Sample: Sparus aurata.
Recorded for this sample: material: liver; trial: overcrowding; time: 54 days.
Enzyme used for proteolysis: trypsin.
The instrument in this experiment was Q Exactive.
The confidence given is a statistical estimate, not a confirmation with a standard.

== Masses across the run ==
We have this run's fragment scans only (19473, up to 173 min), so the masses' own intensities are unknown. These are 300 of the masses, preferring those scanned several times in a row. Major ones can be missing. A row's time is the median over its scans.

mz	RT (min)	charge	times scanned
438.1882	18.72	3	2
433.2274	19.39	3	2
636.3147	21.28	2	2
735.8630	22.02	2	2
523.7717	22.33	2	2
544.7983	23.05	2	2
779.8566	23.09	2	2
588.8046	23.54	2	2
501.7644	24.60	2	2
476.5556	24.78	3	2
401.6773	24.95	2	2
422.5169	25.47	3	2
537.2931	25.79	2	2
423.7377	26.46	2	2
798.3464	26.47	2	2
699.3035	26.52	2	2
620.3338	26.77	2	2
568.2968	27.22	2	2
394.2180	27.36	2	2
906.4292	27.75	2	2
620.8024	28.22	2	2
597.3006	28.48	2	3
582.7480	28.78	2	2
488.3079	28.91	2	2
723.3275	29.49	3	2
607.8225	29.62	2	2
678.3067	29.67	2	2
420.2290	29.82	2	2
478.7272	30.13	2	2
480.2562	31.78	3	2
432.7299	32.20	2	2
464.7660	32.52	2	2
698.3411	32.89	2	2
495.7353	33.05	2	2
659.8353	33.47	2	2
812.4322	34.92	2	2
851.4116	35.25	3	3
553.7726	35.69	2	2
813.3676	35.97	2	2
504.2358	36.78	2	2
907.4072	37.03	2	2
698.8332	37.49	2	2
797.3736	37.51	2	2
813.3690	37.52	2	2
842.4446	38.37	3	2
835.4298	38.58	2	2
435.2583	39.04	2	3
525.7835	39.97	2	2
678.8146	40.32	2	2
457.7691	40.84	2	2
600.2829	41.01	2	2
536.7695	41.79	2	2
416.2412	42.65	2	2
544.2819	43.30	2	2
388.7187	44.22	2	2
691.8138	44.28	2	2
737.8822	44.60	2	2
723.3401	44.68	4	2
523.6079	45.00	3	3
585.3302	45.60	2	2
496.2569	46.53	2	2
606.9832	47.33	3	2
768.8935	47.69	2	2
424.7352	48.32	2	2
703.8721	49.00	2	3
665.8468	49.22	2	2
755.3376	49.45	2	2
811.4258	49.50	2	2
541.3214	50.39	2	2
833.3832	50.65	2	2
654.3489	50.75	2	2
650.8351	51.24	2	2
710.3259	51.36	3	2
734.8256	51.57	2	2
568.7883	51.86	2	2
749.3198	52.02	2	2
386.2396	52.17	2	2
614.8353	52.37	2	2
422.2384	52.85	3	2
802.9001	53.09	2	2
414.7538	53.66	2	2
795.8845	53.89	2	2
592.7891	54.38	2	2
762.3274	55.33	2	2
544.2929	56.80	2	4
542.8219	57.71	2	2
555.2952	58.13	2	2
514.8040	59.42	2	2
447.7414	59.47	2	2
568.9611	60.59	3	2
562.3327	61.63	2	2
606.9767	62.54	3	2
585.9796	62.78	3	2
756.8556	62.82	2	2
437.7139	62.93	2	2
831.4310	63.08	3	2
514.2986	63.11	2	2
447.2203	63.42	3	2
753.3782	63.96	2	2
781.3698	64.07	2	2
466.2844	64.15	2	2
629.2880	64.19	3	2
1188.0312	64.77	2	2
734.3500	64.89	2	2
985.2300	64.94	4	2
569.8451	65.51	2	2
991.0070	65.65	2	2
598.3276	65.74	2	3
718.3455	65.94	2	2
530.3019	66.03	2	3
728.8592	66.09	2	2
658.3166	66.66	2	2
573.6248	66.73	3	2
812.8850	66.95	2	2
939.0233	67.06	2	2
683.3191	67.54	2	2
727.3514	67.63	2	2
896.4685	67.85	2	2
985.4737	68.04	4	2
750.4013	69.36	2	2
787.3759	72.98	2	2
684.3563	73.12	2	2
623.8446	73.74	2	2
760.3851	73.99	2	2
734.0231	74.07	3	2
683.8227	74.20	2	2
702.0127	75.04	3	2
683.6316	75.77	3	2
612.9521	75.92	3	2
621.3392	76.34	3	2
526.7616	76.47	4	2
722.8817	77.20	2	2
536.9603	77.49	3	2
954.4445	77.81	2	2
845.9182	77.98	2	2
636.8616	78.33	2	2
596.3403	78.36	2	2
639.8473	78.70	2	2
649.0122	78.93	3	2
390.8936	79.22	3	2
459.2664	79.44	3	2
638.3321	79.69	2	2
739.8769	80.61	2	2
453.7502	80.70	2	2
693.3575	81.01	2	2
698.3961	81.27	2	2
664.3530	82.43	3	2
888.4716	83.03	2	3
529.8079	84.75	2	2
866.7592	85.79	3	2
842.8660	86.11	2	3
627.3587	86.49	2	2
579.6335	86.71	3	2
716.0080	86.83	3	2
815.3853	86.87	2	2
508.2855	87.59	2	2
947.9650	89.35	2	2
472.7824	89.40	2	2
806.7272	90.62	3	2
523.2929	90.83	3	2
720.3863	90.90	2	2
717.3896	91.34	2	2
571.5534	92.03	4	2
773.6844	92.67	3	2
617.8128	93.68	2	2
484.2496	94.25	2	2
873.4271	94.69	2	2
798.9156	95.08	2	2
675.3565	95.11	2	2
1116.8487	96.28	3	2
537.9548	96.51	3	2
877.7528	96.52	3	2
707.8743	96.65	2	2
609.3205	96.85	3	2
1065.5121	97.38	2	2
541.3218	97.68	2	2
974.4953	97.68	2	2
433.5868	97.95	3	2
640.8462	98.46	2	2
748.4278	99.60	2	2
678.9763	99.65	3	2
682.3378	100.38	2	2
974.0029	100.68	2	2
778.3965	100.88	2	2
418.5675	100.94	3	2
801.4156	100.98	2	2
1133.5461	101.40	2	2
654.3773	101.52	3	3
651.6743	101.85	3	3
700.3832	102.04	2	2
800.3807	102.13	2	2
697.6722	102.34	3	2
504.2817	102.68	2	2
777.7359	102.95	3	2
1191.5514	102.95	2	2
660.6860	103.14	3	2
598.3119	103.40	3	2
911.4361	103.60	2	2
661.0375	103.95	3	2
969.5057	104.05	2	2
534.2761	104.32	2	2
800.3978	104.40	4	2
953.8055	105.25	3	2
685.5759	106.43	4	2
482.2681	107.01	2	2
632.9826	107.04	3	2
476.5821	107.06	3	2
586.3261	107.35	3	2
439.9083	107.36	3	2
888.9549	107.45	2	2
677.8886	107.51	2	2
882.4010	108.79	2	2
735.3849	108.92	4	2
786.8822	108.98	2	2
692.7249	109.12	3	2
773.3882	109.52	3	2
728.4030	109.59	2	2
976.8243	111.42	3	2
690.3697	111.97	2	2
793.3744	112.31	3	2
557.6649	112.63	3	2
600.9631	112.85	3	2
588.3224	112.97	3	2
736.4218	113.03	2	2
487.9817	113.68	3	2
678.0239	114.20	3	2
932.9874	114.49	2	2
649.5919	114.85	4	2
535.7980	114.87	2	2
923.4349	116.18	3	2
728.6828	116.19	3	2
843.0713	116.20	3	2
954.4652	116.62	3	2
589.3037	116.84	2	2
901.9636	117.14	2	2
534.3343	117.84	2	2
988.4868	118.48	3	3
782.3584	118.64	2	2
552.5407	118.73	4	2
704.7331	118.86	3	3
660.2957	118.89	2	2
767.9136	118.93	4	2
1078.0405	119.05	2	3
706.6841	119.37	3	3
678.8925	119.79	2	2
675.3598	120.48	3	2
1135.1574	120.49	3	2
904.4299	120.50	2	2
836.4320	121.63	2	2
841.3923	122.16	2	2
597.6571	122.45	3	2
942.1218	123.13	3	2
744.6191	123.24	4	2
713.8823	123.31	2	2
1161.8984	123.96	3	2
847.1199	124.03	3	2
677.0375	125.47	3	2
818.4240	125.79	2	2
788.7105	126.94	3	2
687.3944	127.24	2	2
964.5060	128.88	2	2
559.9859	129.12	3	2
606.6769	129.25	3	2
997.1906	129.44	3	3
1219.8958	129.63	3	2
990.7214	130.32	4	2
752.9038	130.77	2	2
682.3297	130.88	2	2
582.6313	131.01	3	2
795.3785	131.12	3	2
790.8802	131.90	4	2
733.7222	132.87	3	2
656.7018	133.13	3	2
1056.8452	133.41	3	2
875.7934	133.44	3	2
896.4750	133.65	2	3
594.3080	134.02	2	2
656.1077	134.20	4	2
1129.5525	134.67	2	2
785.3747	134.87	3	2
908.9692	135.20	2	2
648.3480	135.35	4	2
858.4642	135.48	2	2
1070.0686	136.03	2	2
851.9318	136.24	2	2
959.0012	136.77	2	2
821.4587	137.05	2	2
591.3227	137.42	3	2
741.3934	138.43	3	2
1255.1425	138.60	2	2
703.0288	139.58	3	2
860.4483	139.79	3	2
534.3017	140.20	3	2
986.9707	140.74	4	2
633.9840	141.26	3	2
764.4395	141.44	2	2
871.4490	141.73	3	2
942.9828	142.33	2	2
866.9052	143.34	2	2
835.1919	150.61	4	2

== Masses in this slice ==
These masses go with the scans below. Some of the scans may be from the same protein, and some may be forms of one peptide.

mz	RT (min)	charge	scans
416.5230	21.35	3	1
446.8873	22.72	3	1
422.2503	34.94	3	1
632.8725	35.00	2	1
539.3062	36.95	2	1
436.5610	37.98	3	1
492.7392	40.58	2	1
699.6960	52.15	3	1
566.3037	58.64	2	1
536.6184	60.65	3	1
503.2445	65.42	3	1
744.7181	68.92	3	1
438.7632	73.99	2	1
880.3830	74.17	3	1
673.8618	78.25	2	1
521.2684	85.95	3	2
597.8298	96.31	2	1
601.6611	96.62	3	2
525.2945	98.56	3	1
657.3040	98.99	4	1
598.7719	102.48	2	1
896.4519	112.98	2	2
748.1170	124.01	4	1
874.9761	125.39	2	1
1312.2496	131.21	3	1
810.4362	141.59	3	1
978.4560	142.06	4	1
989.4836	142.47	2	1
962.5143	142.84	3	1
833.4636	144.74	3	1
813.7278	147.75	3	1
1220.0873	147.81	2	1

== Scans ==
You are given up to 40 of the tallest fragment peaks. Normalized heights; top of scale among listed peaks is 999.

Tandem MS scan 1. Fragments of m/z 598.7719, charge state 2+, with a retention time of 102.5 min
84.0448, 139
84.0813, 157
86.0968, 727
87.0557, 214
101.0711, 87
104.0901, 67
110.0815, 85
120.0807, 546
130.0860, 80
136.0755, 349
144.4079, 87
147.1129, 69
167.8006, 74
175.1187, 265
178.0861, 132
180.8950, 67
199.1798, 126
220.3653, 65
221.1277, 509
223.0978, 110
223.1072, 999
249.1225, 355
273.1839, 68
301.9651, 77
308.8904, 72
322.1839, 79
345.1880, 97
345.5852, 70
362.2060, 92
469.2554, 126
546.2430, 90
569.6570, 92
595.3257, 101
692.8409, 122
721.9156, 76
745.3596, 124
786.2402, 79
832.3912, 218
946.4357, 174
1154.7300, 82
Best match: SYNSFEFFR
Probability correct: 0.99
Next best: none close
Source protein: 6-phosphofructo-2-kinase/fructose-2, 6-bisphosphatase (Q9YGX7)
Peaks accounted for:
immonium E-H2O 84.0448
immonium N 87.0557
immonium F 120.0807
immonium Y 136.0755
y1 175.1187
a2 223.1072
y2 322.1839
y3 469.2554
y8-H2O++ 546.2430
y5 745.3596
y6 832.3912
y7 946.4357

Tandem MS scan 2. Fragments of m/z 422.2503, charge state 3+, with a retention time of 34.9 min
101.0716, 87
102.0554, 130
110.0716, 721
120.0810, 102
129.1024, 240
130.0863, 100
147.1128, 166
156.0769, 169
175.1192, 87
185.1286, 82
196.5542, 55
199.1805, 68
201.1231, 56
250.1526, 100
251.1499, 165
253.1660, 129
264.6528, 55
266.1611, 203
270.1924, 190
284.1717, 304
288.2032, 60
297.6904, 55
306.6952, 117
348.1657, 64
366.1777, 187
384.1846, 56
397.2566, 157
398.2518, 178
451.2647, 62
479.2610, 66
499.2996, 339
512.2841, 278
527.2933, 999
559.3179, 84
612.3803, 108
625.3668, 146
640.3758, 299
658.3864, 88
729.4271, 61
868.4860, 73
Best match: IRQELLDIHK
Probability correct: 0.99
Next best: none close
Source protein: L-glutamate gamma-semialdehyde dehydrogenase (ALDH4A1, A0A671VPN3)
Peaks accounted for:
immonium Q 101.0716
immonium E 102.0554
immonium H 110.0716
y1-H2O 129.1024
y1-NH3 130.0863
y1 147.1128
int IH 251.1499
b2-NH3 253.1660
y2-H2O 266.1611
b2 270.1924
y2 284.1717
int DIH 366.1777
y3 397.2566
b3 398.2518
int LDIH 479.2610
a4 499.2996
y4 512.2841
b4 527.2933
a5 612.3803
y5 625.3668
b5 640.3758
b7 868.4860

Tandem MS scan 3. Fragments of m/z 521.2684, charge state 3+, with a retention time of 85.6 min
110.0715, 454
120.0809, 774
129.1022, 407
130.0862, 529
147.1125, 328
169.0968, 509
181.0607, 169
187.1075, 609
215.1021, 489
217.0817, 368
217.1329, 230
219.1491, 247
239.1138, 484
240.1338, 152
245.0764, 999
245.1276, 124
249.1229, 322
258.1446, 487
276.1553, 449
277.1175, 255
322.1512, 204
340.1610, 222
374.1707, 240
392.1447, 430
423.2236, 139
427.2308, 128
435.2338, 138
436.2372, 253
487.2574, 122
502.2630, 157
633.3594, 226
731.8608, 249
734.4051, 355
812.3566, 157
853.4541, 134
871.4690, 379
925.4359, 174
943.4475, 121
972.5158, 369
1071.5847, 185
Best match: VDEFVTHTLPFEK
Probability correct: 0.99
Next best: none close
Source protein: Alcohol dehydrogenase class-3 (P79896)
Peaks accounted for:
immonium H 110.0715
immonium F 120.0809
y1-H2O 129.1022
y1-NH3 130.0862
y1 147.1125
a2 187.1075
b2 215.1021
int DE-CO 217.0817
int PF-CO 217.1329
int TH 239.1138
int DE 245.0764
int PF 245.1276
int EF-CO 249.1229
y2-H2O 258.1446
y2 276.1553
int EF 277.1175
int THT-H2O 322.1512
int THT 340.1610
int PFE 374.1707
int DEF 392.1447
y3 423.2236
y7-H2O++ 427.2308
y7++ 436.2372
int LPFE 487.2574
y4-H2O 502.2630
y5 633.3594
y12++ 731.8608
y6 734.4051
y7-H2O 853.4541
y7 871.4690
y8 972.5158
y9 1071.5847

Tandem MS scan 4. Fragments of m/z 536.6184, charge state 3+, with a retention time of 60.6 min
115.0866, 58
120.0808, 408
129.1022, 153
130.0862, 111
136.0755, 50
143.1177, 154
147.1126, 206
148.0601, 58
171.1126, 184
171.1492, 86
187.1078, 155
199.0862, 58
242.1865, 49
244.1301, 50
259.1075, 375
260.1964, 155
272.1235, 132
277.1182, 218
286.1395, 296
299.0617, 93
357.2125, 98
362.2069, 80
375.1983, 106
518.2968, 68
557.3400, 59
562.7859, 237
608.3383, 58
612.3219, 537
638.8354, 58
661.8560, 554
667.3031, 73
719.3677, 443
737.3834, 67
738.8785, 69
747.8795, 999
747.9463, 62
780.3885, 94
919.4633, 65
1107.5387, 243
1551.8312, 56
Best match: LGDVVSTRLYERAE
Probability correct: 0.99
Next best: none close
Source protein: Cellular retinoic acid-binding protein 1 (H-FABP, M9P0N9)
Peaks accounted for:
immonium Y 136.0755
a2 143.1177
y1 148.0601
b2 171.1126
int VS 187.1078
int GDV 272.1235
b3 286.1395
y3 375.1983
y9++ 562.7859
y10++ 612.3219
y11++ 661.8560
y5 667.3031
y12++ 719.3677
y13-H2O++ 738.8785
y13++ 747.8795
y6 780.3885
y7-NH3 919.4633
y9-NH3 1107.5387

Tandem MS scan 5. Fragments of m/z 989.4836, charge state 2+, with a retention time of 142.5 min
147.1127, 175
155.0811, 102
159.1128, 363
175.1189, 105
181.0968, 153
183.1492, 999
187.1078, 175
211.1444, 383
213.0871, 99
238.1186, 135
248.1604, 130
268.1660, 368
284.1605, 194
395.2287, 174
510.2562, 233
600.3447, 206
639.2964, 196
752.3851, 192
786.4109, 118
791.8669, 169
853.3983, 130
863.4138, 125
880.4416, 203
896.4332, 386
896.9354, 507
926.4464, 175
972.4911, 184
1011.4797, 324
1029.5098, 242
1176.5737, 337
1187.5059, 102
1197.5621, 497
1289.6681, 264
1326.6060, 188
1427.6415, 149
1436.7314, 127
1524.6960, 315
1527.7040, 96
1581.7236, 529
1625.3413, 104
Best match: SVPIGPTEWMQLEDFTK
Probability correct: 0.99
Next best: none close
Source protein: Retinol dehydrogenase 1 (rdh1, A0A671YT31)
Peaks accounted for:
y1 147.1127
int GP 155.0811
a2 159.1128
int PI-CO 183.1492
b2 187.1078
int PI 211.1444
y2 248.1604
int PIG 268.1660
b3 284.1605
y3 395.2287
y4 510.2562
y5 639.2964
y6 752.3851
y7-NH3 863.4138
y7 880.4416
y15++ 896.4332
y15++ M+1 896.9354
y8 1011.4797
y9 1197.5621
y10 1326.6060
y11 1427.6415
y12 1524.6960
y13 1581.7236

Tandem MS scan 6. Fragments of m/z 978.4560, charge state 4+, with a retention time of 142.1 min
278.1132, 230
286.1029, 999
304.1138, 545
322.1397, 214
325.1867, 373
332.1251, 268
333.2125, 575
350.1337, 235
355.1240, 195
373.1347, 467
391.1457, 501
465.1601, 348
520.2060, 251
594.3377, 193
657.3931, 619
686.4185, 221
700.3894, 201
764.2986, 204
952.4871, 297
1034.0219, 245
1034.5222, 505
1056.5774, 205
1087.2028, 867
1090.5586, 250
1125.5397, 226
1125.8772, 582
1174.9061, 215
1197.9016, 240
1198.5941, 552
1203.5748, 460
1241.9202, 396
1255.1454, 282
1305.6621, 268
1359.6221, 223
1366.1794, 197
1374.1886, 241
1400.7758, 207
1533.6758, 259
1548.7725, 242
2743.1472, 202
Best match: STDSFDYANYHTISEIYNFQDMLVRENPNLVSK
Probability correct: 0.90
Next best: none close
Source protein: Carboxypeptidase A1 (CPA1, A0A671V097)
Peaks accounted for:
int NY 278.1132
b3-H2O 286.1029
b3 304.1138
int PNL 325.1867
int DSF-H2O 332.1251
y3 333.2125
int DSF 350.1337
b4-H2O 373.1347
b4 391.1457
int DSFD 465.1601
b5-H2O 520.2060
y6 657.3931
y12++ 700.3894
y16++ 952.4871
y17++ 1034.0219
y17++ M+1 1034.5222
y9 1056.5774
y18++ 1090.5586
y20++ 1198.5941
y21++ 1255.1454
y22++ 1305.6621
y23++ 1374.1886

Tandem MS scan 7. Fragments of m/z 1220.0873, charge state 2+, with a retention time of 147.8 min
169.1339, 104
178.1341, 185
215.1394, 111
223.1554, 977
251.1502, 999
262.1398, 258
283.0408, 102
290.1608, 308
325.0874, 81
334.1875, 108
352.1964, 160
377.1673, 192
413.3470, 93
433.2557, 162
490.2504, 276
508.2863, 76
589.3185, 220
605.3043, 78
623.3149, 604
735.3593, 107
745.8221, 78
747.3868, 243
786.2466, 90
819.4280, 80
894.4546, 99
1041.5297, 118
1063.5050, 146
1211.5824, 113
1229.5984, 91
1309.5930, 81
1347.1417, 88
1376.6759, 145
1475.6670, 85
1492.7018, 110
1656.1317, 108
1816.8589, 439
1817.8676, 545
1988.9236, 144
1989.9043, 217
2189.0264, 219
Best match: HITVGDPVEDFSTFFSAVIDDK
Probability correct: 0.99
Next best: none close
Source protein: L-glutamate gamma-semialdehyde dehydrogenase (ALDH4A1, A0A671VPN3)
Peaks accounted for:
int IT 215.1394
a2 223.1554
b2 251.1502
y2 262.1398
b3-H2O 334.1875
b3 352.1964
y3 377.1673
b4-H2O 433.2557
y4 490.2504
b5 508.2863
y5 589.3185
b6-H2O 605.3043
b6 623.3149
y7 747.3868
b8 819.4280
y8 894.4546
y9 1041.5297
b10 1063.5050
p-NH3++ 1211.5824
y11 1229.5984
y12 1376.6759
y16 1816.8589
y16 M+1 1817.8676
y18 1988.9236
y20 2189.0264

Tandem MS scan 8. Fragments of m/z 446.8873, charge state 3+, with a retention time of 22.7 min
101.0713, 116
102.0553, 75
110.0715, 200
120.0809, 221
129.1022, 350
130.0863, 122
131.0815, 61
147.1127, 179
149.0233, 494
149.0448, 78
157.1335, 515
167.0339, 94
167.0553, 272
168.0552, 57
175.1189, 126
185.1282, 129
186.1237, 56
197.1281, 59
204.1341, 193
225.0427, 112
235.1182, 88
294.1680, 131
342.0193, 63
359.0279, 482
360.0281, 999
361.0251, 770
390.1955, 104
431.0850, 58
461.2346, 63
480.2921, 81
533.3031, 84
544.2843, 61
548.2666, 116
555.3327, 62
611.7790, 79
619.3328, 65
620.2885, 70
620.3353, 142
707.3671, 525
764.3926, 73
Best match: VFREMQSAGEGK
Probability correct: 0.99
Next best: none close
Source protein: protein O-GlcNAcase (ogal, A0A671TJV9)
Peaks accounted for:
immonium Q 101.0713
immonium E 102.0553
immonium F 120.0809
y1-H2O 129.1022
y1-NH3 130.0863
y1 147.1127
y2-H2O 186.1237
y2 204.1341
y4 390.1955
y5 461.2346
y6 548.2666
y11-NH3++ 611.7790
y11++ 620.2885

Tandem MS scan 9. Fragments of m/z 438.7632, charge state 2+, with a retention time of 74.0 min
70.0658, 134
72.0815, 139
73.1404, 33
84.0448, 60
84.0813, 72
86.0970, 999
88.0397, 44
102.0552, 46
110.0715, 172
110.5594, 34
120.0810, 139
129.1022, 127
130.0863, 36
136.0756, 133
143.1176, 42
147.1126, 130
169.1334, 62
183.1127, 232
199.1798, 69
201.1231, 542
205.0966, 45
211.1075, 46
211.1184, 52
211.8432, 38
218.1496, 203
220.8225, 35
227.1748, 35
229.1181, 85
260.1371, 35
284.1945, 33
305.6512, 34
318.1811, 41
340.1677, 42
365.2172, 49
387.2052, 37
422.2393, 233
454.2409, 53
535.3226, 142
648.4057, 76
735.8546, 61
Best match: EVILGFAK
Probability correct: 0.99
Next best: none close
Source protein: 6-phosphofructo-2-kinase/fructose-2, 6-bisphosphatase (Q9YGX7)
Peaks accounted for:
immonium V 72.0815
immonium E-H2O 84.0448
immonium K-NH3 84.0813
immonium L/I 86.0970
a1 102.0552
immonium F 120.0810
y1-H2O 129.1022
y1-NH3 130.0863
y1 147.1126
int IL-CO 199.1798
a2 201.1231
int GF 205.0966
b2-H2O 211.1075
y2 218.1496
int IL 227.1748
b2 229.1181
int ILG 284.1945
int LGF 318.1811
y3 365.2172
y4 422.2393
y5 535.3226
y6 648.4057

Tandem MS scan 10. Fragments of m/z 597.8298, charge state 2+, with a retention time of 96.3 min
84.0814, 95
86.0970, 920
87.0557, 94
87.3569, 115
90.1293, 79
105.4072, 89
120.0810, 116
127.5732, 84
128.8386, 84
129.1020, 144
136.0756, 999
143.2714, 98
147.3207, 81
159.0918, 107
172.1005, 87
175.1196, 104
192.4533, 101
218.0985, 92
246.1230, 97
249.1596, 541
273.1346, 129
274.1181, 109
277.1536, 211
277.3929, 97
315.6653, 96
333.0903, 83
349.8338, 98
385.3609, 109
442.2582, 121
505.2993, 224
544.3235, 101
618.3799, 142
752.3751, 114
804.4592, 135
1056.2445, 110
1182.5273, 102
Best match: YLNWIGVTTK
Probability correct: 0.90
Next best: none close
Source protein: 6-phosphofructo-2-kinase/fructose-2, 6-bisphosphatase (Q9YGX7)
Peaks accounted for:
immonium K-NH3 84.0814
immonium L/I 86.0970
immonium N 87.0557
y1-H2O 129.1020
immonium Y 136.0756
immonium W 159.0918
a2 249.1596
b2 277.1536
y5 505.2993
y6 618.3799
y7 804.4592

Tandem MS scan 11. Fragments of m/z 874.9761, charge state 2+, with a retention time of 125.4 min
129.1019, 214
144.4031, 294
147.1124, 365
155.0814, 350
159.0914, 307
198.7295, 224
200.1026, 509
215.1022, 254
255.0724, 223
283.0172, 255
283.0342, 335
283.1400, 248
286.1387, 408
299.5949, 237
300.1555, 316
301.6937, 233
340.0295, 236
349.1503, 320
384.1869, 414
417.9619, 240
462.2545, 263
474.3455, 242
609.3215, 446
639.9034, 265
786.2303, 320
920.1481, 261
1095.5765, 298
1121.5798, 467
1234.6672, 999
Best match: QATTIIADNIVFLSDK
Probability correct: 0.90
Next best: none close
Source protein: Single-stranded DNA-binding protein (SSBP1, A0A671XC38)
Peaks accounted for:
y1-H2O 129.1019
y1 147.1124
b2 200.1026
b3-H2O 283.1400
int IAD 300.1555
b4-H2O 384.1869
y4 462.2545
y5 609.3215
y10 1121.5798
y11 1234.6672

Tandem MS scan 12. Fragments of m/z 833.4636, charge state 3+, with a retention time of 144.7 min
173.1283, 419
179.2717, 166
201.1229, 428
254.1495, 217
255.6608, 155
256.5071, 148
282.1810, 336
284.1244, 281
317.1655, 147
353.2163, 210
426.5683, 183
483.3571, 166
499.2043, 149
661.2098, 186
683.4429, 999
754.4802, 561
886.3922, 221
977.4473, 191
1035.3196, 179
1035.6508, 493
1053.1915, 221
Best match: SLIDSQYDLVLTDPAIAPGVVLAK
Probability correct: 0.60
Next best: anything else 0.40
Source protein: UDP glucuronosyltransferase 5 family, polypeptide D1 (LOC115593622, A0A671WMS2), if the peptide is right
Peaks accounted for:
a2 173.1283
b2 201.1229
int PGV 254.1495
int PAI 282.1810
int DPA 284.1244
int PAIA 353.2163
y7 683.4429
y8 754.4802
y11 1035.6508

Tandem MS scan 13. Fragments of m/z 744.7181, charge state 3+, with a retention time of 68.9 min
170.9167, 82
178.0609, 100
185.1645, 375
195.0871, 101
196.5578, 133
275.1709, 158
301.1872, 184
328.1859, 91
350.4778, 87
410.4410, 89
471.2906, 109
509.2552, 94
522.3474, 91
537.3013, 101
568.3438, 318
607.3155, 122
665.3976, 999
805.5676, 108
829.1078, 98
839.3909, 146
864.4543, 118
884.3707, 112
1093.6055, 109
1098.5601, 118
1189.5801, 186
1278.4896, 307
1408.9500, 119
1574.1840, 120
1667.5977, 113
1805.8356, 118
Best match: GHVDVVSASSAGPANFAPPPVQK
Probability correct: 0.90
Next best: none close
Source protein: Calpastatin (cast, A0A671UB59)
Peaks accounted for:
b2 195.0871
y2 275.1709
y4 471.2906
y5 568.3438
b6 607.3155
y6 665.3976

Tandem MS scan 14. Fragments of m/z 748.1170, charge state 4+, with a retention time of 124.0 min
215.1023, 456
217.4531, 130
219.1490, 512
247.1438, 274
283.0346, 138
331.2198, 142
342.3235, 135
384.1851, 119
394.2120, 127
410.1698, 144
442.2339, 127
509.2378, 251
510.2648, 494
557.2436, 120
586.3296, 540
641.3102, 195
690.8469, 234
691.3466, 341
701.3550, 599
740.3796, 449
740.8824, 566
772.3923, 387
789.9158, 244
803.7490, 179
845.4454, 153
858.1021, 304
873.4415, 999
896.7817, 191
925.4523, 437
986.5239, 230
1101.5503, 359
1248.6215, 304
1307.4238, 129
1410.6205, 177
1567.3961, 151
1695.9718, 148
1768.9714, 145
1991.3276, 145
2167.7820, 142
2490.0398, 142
Best match: DVSDYFNRDLGQVVVFDATNTTAERR selected as M+1
Probability correct: 0.90
Next best: none close
Source protein: 6-phosphofructo-2-kinase/fructose-2, 6-bisphosphatase (Q9YGX7)
Peaks accounted for:
b2 215.1023
int VF-CO 219.1490
int VF 247.1438
y2 331.2198
y9++ 510.2648
y11++ 641.3102
y12++ 690.8469
y12++ M+1 691.3466
y13++ 740.3796
y13++ M+1 740.8824
y14++ 789.9158
y21+++ 803.7490
y22+++ 858.1021
y16-H2O++ 873.4415
y24+++ 925.4523
b12 1410.6205

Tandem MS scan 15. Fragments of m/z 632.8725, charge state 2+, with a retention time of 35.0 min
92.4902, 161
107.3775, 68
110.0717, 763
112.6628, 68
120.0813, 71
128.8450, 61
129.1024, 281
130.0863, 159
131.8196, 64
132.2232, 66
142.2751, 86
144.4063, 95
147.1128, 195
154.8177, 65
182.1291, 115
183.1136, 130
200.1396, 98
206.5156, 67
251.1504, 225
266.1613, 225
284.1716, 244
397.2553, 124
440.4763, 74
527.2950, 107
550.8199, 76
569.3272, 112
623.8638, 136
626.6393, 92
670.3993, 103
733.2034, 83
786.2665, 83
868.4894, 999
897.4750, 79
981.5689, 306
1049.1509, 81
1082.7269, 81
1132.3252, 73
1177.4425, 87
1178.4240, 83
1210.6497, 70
Same neutral mass as scan 2, at another charge and at about the same time. Recurring here: that scan's b4, b7, y1, y2 and y3.
Best match: IRQELLDIHK
Probability correct: 0.90
Next best: none close
Source protein: L-glutamate gamma-semialdehyde dehydrogenase (ALDH4A1, A0A671VPN3)
Peaks accounted for:
immonium H 110.0717
y1-H2O 129.1024
y1-NH3 130.0863
y1 147.1128
int IH 251.1504
y2-H2O 266.1613
y2 284.1716
y3 397.2553
b4 527.2950
p-H2O++ 623.8638
b7 868.4894
b8 981.5689

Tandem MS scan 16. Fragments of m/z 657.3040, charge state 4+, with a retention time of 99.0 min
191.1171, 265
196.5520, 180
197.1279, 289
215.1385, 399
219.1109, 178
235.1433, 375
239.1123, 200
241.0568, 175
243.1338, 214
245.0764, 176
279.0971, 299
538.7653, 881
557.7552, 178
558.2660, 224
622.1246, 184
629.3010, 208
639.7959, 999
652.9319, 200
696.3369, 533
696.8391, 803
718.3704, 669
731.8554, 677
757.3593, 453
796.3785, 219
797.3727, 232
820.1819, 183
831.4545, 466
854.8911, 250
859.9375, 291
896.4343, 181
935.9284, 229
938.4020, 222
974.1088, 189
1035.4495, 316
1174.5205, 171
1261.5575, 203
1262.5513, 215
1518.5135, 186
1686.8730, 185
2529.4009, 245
Best match: AFTHTAQYDEAISDYFRGQYSR
Probability correct: 0.90
Next best: none close
Source protein: Bifunctional purine biosynthesis protein ATIC (ATIC, A0A671WYC6)
Peaks accounted for:
a2 191.1171
b2 219.1109
int TH 239.1123
int DE 245.0764
int YD 279.0971
y8++ 538.7653
b5 558.2660
b6 629.3010
y10++ 639.7959
y11++ 696.3369
y11++ M+1 696.8391
y12++ 731.8554
b7 757.3593
y13++ 796.3785
y7-NH3 896.4343
b9 1035.4495
y9-NH3 1174.5205
y10-NH3 1261.5575
y10-NH3 M+1 1262.5513

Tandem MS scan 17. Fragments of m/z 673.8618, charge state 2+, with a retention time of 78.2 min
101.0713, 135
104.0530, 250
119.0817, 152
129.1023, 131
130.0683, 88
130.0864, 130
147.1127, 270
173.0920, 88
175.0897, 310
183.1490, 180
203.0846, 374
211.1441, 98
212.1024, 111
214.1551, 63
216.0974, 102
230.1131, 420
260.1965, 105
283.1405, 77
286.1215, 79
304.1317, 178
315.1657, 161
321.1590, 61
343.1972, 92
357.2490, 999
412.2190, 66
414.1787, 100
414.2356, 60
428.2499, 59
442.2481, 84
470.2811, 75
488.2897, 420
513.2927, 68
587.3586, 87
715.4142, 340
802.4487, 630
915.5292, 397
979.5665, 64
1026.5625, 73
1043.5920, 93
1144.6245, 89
Best match: MATQLSGAVMPIK
Probability correct: 0.99
Next best: none close
Source protein: 60S ribosomal protein L13 (RPL13, A0A671XSV9)
Peaks accounted for:
immonium Q 101.0713
immonium M 104.0530
y1-H2O 129.1023
y1-NH3 130.0864
y1 147.1127
int AT 173.0920
a2 175.0897
int PI-CO 183.1490
b2 203.0846
int PI 211.1441
int TQ-H2O 212.1024
int SGA 216.0974
int TQ 230.1131
y2 260.1965
b3-H2O 286.1215
b3 304.1317
int SGAV 315.1657
int TQL 343.1972
y3 357.2490
b4-H2O 414.1787
int ATQL 414.2356
y4-H2O 470.2811
y4 488.2897
y10-H2O++ 513.2927
y5 587.3586
y7 715.4142
y8 802.4487
y9 915.5292
y10-NH3 1026.5625
y10 1043.5920

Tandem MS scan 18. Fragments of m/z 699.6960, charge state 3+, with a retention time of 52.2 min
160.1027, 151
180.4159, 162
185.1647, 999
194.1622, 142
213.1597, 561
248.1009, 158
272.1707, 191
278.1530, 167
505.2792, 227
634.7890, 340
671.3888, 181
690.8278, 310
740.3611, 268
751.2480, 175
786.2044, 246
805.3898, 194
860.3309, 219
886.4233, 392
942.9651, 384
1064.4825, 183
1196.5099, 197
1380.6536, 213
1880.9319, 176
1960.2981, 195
Best match: VILGEHDRSSNAEAIQVMK
Probability correct: 0.90
Next best: none close
Source protein: chymotrypsin (CTRB2, A0A671VC77)
Peaks accounted for:
a2 185.1647
b2 213.1597
y2 278.1530
y4 505.2792
b14++ 740.3611
y16++ 886.4233
y17++ 942.9651

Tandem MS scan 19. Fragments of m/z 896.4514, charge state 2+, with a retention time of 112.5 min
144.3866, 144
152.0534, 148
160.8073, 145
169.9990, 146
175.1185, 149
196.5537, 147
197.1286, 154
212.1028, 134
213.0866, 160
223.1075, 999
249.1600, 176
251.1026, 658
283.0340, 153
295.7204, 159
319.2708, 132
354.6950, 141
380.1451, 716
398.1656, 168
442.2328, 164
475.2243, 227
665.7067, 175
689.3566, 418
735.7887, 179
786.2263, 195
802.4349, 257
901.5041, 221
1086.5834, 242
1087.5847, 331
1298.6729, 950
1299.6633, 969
Best match: none found

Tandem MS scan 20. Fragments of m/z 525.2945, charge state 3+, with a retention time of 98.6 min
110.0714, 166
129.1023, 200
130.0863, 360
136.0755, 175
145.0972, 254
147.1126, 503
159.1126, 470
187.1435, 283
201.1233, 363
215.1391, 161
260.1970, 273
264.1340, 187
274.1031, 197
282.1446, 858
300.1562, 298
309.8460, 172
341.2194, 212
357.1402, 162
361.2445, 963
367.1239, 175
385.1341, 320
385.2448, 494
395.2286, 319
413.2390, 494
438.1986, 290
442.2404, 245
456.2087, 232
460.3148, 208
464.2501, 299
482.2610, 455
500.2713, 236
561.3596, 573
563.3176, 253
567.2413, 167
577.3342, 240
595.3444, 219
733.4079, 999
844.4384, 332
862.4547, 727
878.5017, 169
Best match: PTTLISVEGDTVTLK
Probability correct: 0.98
Next best: none close
Source protein: Cellular retinoic acid-binding protein 1 (H-FABP, M9P0N9)
Peaks accounted for:
y1-H2O 129.1023
y1-NH3 130.0863
y1 147.1126
int TL-CO 187.1435
int IS 201.1233
int TL 215.1391
y2 260.1970
int GDT 274.1031
b3-H2O 282.1446
b3 300.1562
y3 361.2445
a4 385.2448
b4-H2O 395.2286
b4 413.2390
y4 460.3148
y5 561.3596
b6-H2O 595.3444
y7 733.4079
y8-H2O 844.4384
y8 862.4547

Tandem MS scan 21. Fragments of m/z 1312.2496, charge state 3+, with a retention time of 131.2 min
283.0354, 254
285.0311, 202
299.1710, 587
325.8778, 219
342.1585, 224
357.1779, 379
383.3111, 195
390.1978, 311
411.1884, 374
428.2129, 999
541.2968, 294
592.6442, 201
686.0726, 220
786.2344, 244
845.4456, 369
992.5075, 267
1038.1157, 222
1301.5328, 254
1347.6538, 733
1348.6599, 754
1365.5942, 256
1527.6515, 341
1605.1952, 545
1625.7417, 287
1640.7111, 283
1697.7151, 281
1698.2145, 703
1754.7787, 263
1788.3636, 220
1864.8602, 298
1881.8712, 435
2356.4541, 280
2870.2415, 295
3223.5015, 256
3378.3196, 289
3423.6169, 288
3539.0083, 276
Best match: ALNEIDAGVC(+57.02)EDMTYEEIQENYPEEFALRDQDK
Probability correct: 0.90
Next best: none close
Source protein: 6-phosphofructo-2-kinase/fructose-2, 6-bisphosphatase (Q9YGX7)
Peaks accounted for:
b3 299.1710
int LNE 357.1779
y3 390.1978
b4-NH3 411.1884
b4 428.2129
b5 541.2968
y7 845.4456
y8 992.5075
y11 1347.6538
y11 M+1 1348.6599
y28++ 1697.7151
y28++ M+1 1698.2145
y15 1881.8712

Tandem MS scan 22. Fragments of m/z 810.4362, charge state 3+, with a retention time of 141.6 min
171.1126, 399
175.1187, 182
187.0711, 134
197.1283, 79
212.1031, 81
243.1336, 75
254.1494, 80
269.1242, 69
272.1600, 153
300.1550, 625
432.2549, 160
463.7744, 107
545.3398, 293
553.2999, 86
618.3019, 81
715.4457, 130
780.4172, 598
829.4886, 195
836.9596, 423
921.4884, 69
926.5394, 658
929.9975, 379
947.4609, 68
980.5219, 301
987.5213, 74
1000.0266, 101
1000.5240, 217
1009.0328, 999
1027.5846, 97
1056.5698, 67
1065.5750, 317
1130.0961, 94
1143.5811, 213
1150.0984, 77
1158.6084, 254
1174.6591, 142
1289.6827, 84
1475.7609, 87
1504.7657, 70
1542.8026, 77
Best match: LGELGTWLGGRDFTPNGIIASVR
Probability correct: 0.99
Next best: none close
Source protein: ATP synthase subunit f (ATP5J2, A0A0F6MX12)
Peaks accounted for:
b2 171.1126
y1 175.1187
int GE 187.0711
int PN 212.1031
int EL 243.1336
int PNG 269.1242
a3 272.1600
b3 300.1550
y4 432.2549
y9++ 463.7744
y5 545.3398
b6-H2O 553.2999
y7 715.4457
y15++ 780.4172
y8 829.4886
y16++ 836.9596
y17-NH3++ 921.4884
y9 926.5394
y17++ 929.9975
y18++ 980.5219
y19-H2O++ 1000.0266
y19-NH3++ 1000.5240
y19++ 1009.0328
y10 1027.5846
y20-H2O++ 1056.5698
y20++ 1065.5750
y21++ 1130.0961
y22-NH3++ 1150.0984
y22++ 1158.6084
y11 1174.6591
y12 1289.6827
y15-NH3 1542.8026

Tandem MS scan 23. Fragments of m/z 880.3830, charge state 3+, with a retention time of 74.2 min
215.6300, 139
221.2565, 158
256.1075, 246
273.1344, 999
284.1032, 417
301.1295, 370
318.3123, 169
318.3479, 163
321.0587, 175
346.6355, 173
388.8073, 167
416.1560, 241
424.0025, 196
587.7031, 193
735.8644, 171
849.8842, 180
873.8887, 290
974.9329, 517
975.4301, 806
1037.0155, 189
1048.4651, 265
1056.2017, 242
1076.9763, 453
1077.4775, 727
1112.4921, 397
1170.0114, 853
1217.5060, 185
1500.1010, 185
Best match: NWDAGFGEPGASNNPC(+57.02)SETYRGPR
Probability correct: 0.60
Next best: anything else 0.40
Source protein: Carboxypeptidase A1 (CPA1, A0A671V097), if the peptide is right
Peaks accounted for:
a2 273.1344
b2-NH3 284.1032
b2 301.1295
b3 416.1560
y18++ 974.9329
y18++ M+1 975.4301
y19++ 1048.4651
y20++ 1076.9763
y20++ M+1 1077.4775
y21++ 1112.4921
y22++ 1170.0114

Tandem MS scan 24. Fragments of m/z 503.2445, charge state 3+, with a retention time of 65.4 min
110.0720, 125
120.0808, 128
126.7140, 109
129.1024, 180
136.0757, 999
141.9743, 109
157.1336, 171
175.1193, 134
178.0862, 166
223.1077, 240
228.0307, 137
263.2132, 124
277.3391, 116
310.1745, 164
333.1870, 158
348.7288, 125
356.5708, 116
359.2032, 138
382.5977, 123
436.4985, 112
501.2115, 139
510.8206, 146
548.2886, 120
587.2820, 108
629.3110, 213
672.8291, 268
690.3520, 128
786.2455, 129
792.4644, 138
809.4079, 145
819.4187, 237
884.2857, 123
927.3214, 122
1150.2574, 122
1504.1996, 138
Best match: YSYTFELRDTGR
Probability correct: 0.90
Next best: none close
Source protein: Carboxypeptidase A1 (CPA1, A0A671V097)
Peaks accounted for:
immonium F 120.0808
immonium Y 136.0757
y1 175.1193
a2 223.1077
y3 333.1870
y6++ 359.2032
y5-NH3 587.2820
y10++ 629.3110
y11++ 672.8291

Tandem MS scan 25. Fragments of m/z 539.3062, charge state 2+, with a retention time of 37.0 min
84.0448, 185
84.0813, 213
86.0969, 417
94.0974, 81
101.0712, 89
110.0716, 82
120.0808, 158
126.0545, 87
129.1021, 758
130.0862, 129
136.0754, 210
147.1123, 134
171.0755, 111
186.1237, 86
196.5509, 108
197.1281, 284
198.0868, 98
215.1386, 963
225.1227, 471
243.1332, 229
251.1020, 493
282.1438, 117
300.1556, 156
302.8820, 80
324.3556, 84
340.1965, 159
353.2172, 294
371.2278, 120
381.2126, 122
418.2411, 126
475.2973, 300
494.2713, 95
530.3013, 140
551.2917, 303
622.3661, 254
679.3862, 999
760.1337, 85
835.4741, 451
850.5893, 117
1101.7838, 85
Best match: ELGVGFATRK
Probability correct: 0.99
Next best: none close
Source protein: Cellular retinoic acid-binding protein 1 (H-FABP, M9P0N9)
Peaks accounted for:
immonium E-H2O 84.0448
immonium K-NH3 84.0813
immonium L/I 86.0969
immonium F 120.0808
y1-H2O 129.1021
y1-NH3 130.0862
y1 147.1123
a2 215.1386
b2-H2O 225.1227
b2 243.1332
b3-H2O 282.1438
b3 300.1556
y6++ 340.1965
b4-H2O 381.2126
y8++ 418.2411
y4 475.2973
p-H2O++ 530.3013
y5 622.3661
y6 679.3862
y8 835.4741

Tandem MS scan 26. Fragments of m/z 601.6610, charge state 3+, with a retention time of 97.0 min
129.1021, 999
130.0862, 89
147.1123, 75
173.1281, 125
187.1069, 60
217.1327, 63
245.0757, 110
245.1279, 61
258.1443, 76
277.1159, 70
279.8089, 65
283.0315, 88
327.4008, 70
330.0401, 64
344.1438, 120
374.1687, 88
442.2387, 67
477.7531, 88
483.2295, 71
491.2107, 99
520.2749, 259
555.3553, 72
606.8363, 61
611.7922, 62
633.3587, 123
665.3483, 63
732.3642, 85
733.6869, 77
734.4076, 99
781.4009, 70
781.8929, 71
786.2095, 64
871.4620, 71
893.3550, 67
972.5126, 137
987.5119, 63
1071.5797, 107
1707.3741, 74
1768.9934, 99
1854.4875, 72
Relative to scan 3, the neutral mass is about 241.18 Da heavier. Shared peaks include that scan's y1, y5, y6, y7, y8 and y9.
Best match: LKVDEFVTHTLPFEK
Probability correct: 0.99
Next best: none close
Source protein: Alcohol dehydrogenase class-3 (P79896)
Peaks accounted for:
y1-H2O 129.1021
y1-NH3 130.0862
y1 147.1123
y2-H2O 258.1443
int VDE 344.1438
int PFE 374.1687
y8-H2O++ 477.7531
int VDEF 491.2107
y4 520.2749
y5 633.3587
y11-H2O++ 665.3483
y6 734.4076
y13++ 781.4009
y7 871.4620
y8 972.5126
y9 1071.5797

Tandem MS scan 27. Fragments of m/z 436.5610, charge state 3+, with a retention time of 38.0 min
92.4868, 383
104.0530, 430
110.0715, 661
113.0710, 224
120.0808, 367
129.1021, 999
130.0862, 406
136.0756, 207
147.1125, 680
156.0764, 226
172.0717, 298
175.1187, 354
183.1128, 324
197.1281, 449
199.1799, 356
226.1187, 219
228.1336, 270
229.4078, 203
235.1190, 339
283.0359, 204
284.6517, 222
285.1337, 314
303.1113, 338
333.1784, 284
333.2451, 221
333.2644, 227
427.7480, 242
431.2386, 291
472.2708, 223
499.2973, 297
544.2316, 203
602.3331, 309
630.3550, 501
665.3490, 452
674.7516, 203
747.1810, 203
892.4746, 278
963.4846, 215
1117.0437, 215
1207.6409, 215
Best match: NGMILNPHFHK
Probability correct: 0.99
Next best: none close
Source protein: 60S ribosomal protein L13 (RPL13, A0A671XSV9)
Peaks accounted for:
immonium M 104.0530
immonium H 110.0715
immonium F 120.0808
y1-H2O 129.1021
y1-NH3 130.0862
y1 147.1125
b2 172.0717
y4++ 284.6517
b3 303.1113
y5++ 333.1784
y3 431.2386
y5 665.3490
y7 892.4746

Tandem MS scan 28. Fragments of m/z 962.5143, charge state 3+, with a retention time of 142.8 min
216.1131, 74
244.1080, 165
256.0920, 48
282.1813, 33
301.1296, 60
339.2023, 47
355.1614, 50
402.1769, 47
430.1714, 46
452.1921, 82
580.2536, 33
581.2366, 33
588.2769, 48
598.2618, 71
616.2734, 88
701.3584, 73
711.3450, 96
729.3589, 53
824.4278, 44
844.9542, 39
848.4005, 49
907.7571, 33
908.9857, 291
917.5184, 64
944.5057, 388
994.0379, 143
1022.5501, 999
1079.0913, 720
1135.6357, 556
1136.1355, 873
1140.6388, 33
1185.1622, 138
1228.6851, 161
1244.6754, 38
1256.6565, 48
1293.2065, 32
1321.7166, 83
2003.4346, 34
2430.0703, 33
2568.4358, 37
Best match: GWGESVIIGVAGAGQEISTRPFQLVTGR
Probability correct: 0.90
Next best: none close
Source protein: Alcohol dehydrogenase class-3 (P79896)
Peaks accounted for:
a2 216.1131
b2 244.1080
b3 301.1296
a4 402.1769
b4 430.1714
a6 588.2769
b6-H2O 598.2618
b6 616.2734
a7 701.3584
b7-H2O 711.3450
b7 729.3589
b8-H2O 824.4278
y15++ 844.9542
y17++ 908.9857
y8 917.5184
y18++ 944.5057
y19++ 994.0379
y20++ 1022.5501
y21++ 1079.0913
y22++ 1135.6357
y22++ M+1 1136.1355
y23++ 1185.1622
y24++ 1228.6851
y11-NH3 1244.6754
y25++ 1293.2065
y26++ 1321.7166

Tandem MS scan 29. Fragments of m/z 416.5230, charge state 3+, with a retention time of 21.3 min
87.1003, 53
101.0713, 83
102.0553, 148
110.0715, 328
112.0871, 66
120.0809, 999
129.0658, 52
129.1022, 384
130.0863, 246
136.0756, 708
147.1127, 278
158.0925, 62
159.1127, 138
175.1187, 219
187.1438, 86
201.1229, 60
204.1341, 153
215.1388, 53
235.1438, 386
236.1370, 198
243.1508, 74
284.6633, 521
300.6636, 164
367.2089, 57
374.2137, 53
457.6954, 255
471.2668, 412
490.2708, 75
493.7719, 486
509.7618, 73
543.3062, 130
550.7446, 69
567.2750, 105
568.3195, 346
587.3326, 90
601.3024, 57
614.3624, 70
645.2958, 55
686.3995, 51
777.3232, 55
Best match: FSVHEEEGEGK
Probability correct: 0.99
Next best: none close
Source protein: Acyl-coenzyme A thioesterase 1-like (LOC115571988, A0A671UMF6)
Peaks accounted for:
immonium E 102.0553
immonium H 110.0715
immonium F 120.0809
y1-H2O 129.1022
y1-NH3 130.0863
y1 147.1127
y2 204.1341
y8++ 457.6954
y10++ 550.7446
y7 777.3232

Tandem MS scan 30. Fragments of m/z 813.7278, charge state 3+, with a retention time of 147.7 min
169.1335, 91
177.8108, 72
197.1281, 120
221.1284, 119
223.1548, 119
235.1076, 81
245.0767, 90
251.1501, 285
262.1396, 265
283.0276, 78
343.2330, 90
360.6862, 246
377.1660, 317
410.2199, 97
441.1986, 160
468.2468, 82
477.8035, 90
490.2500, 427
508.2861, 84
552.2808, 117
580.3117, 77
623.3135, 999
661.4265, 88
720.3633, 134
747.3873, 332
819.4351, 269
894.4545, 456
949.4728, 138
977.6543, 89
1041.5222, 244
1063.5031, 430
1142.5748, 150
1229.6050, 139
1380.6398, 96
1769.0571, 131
The same neutral mass as scan 7, at another charge and at about the same time. Shared peaks include that scan's b10, y2, y3, y4, y7, y8, y9 and y11.
Best match: HITVGDPVEDFSTFFSAVIDDK
Probability correct: 0.99
Next best: none close
Source protein: L-glutamate gamma-semialdehyde dehydrogenase (ALDH4A1, A0A671VPN3)
Peaks accounted for:
int PV-CO 169.1335
int PV 197.1281
a2 223.1548
int FS 235.1076
int ED 245.0767
b2 251.1501
y2 262.1396
b7++ 360.6862
y3 377.1660
b8++ 410.2199
int DPVE 441.1986
y4 490.2500
b5 508.2861
b6 623.3135
b7 720.3633
y7 747.3873
b8 819.4351
y8 894.4545
y9 1041.5222
b10 1063.5031
y10 1142.5748
y11 1229.6050
b13-H2O 1380.6398

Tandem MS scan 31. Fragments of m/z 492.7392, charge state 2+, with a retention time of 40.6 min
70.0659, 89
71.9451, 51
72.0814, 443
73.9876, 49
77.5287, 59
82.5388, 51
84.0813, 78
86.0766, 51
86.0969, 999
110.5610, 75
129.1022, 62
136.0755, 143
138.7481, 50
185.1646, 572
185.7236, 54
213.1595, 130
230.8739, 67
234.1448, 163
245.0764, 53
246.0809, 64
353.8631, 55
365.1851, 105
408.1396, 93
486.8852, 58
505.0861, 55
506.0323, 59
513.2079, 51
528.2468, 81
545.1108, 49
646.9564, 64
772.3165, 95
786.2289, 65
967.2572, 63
Best match: LVEDYMSK
Probability correct: 0.99
Next best: none close
Source protein: Alcohol dehydrogenase class-3 (P79896)
Peaks accounted for:
immonium V 72.0814
immonium K-NH3 84.0813
immonium L/I 86.0969
y1-H2O 129.1022
immonium Y 136.0755
a2 185.1646
b2 213.1595
y2 234.1448
int ED 245.0764
y3 365.1851
int EDY 408.1396
y4 528.2468
y6 772.3165

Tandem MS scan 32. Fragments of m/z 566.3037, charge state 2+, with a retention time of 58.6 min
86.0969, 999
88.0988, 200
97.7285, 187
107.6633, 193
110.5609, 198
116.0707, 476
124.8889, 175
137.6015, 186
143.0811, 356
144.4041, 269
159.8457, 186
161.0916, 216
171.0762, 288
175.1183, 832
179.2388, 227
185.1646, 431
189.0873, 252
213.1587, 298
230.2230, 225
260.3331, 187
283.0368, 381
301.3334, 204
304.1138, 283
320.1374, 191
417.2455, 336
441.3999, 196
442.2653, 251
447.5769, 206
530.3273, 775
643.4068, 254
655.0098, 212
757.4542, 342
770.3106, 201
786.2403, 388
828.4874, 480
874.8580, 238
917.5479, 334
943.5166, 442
Best match: STDANLILER
Probability correct: 0.99
Next best: none close
Source protein: Single-stranded DNA-binding protein (SSBP1, A0A671XC38)
Peaks accounted for:
immonium L/I 86.0969
a2 161.0916
b2-H2O 171.0762
y1 175.1183
b2 189.0873
b3 304.1138
y3 417.2455
y4 530.3273
y5 643.4068
y6 757.4542
y7 828.4874
y8 943.5166

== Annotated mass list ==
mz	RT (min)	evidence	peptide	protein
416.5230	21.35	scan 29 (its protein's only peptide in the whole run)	FSVHEEEGEGK	Acyl-coenzyme A thioesterase 1-like (A0A671UMF6) (rests on one peptide)
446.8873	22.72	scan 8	VFREMQSAGEGK	ogal
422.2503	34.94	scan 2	IRQELLDIHK	ALDH4A1
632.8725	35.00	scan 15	IRQELLDIHK	ALDH4A1
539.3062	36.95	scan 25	ELGVGFATRK	H-FABP
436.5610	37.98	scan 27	NGMILNPHFHK	RPL13
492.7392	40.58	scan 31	LVEDYMSK	Alcohol dehydrogenase class-3 (P79896)
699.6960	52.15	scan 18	VILGEHDRSSNAEAIQVMK	CTRB2
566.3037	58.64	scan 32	STDANLILER	SSBP1
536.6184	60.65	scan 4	LGDVVSTRLYERAE	H-FABP
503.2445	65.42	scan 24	YSYTFELRDTGR	CPA1
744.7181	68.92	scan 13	GHVDVVSASSAGPANFAPPPVQK	cast
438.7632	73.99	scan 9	EVILGFAK	6-phosphofructo-2-kinase/fructose-2, 6-bisphosphatase (Q9YGX7)
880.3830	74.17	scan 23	NWDAGFGEPGASNNPC(+57.02)SETYRGPR (uncertain)	CPA1, if the peptide is right
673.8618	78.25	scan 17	MATQLSGAVMPIK	RPL13
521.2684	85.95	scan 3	VDEFVTHTLPFEK	Alcohol dehydrogenase class-3 (P79896)
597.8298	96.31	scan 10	YLNWIGVTTK	6-phosphofructo-2-kinase/fructose-2, 6-bisphosphatase (Q9YGX7)
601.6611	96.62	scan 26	LKVDEFVTHTLPFEK	Alcohol dehydrogenase class-3 (P79896)
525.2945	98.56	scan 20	PTTLISVEGDTVTLK	H-FABP
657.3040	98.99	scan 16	AFTHTAQYDEAISDYFRGQYSR	ATIC
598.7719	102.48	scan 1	SYNSFEFFR	6-phosphofructo-2-kinase/fructose-2, 6-bisphosphatase (Q9YGX7)
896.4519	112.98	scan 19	no label	-
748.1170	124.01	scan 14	DVSDYFNRDLGQVVVFDATNTTAERR selected as M+1	6-phosphofructo-2-kinase/fructose-2, 6-bisphosphatase (Q9YGX7)
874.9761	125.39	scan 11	QATTIIADNIVFLSDK	SSBP1
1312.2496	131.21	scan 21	ALNEIDAGVC(+57.02)EDMTYEEIQENYPEEFALRDQDK	6-phosphofructo-2-kinase/fructose-2, 6-bisphosphatase (Q9YGX7)
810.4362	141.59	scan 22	LGELGTWLGGRDFTPNGIIASVR	ATP5J2
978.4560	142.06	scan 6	STDSFDYANYHTISEIYNFQDMLVRENPNLVSK	CPA1
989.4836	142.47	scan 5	SVPIGPTEWMQLEDFTK	rdh1
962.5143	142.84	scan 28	GWGESVIIGVAGAGQEISTRPFQLVTGR	Alcohol dehydrogenase class-3 (P79896)
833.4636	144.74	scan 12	SLIDSQYDLVLTDPAIAPGVVLAK (uncertain)	UDP glucuronosyltransferase 5 family, polypeptide D1 (A0A671WMS2), if the peptide is right
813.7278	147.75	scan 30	HITVGDPVEDFSTFFSAVIDDK	ALDH4A1
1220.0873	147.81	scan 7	HITVGDPVEDFSTFFSAVIDDK	ALDH4A1

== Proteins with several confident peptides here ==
- Scans 1, 9, 10, 14 and 21: 5 peptides of 6-phosphofructo-2-kinase/fructose-2, 6-bisphosphatase (Q9YGX7). These scans cover residues 63-72, 86-94, 114-147 and 324-356 of its 470 residues.
- Scans 2, 7, 15 and 30: 2 peptides of L-glutamate gamma-semialdehyde dehydrogenase (ALDH4A1, A0A671VPN3). These scans cover residues 145-176 of its 344 residues.
- Scans 3, 26, 28 and 31: 4 peptides of Alcohol dehydrogenase class-3 (P79896). These scans cover residues 287-314, 333-340 and 342-356 of its 376 residues.
- Scans 4, 20 and 25: 3 peptides of Cellular retinoic acid-binding protein 1 (H-FABP, M9P0N9). These scans cover residues 23-32, 39-53 and 120-133 of its 133 residues.
- Scans 6 and 24: 2 peptides of Carboxypeptidase A1 (CPA1, A0A671V097). These scans cover residues 127-159 and 388-399 of its 432 residues. Scan 23 may belong here too.
- Scans 11 and 32: 2 peptides of Single-stranded DNA-binding protein (SSBP1, A0A671XC38). These scans cover residues 18-27 and 127-142 of its 145 residues.
- Scans 17 and 27: 2 peptides of 60S ribosomal protein L13 (RPL13, A0A671XSV9). These scans cover residues 6-16 and 146-158 of its 211 residues.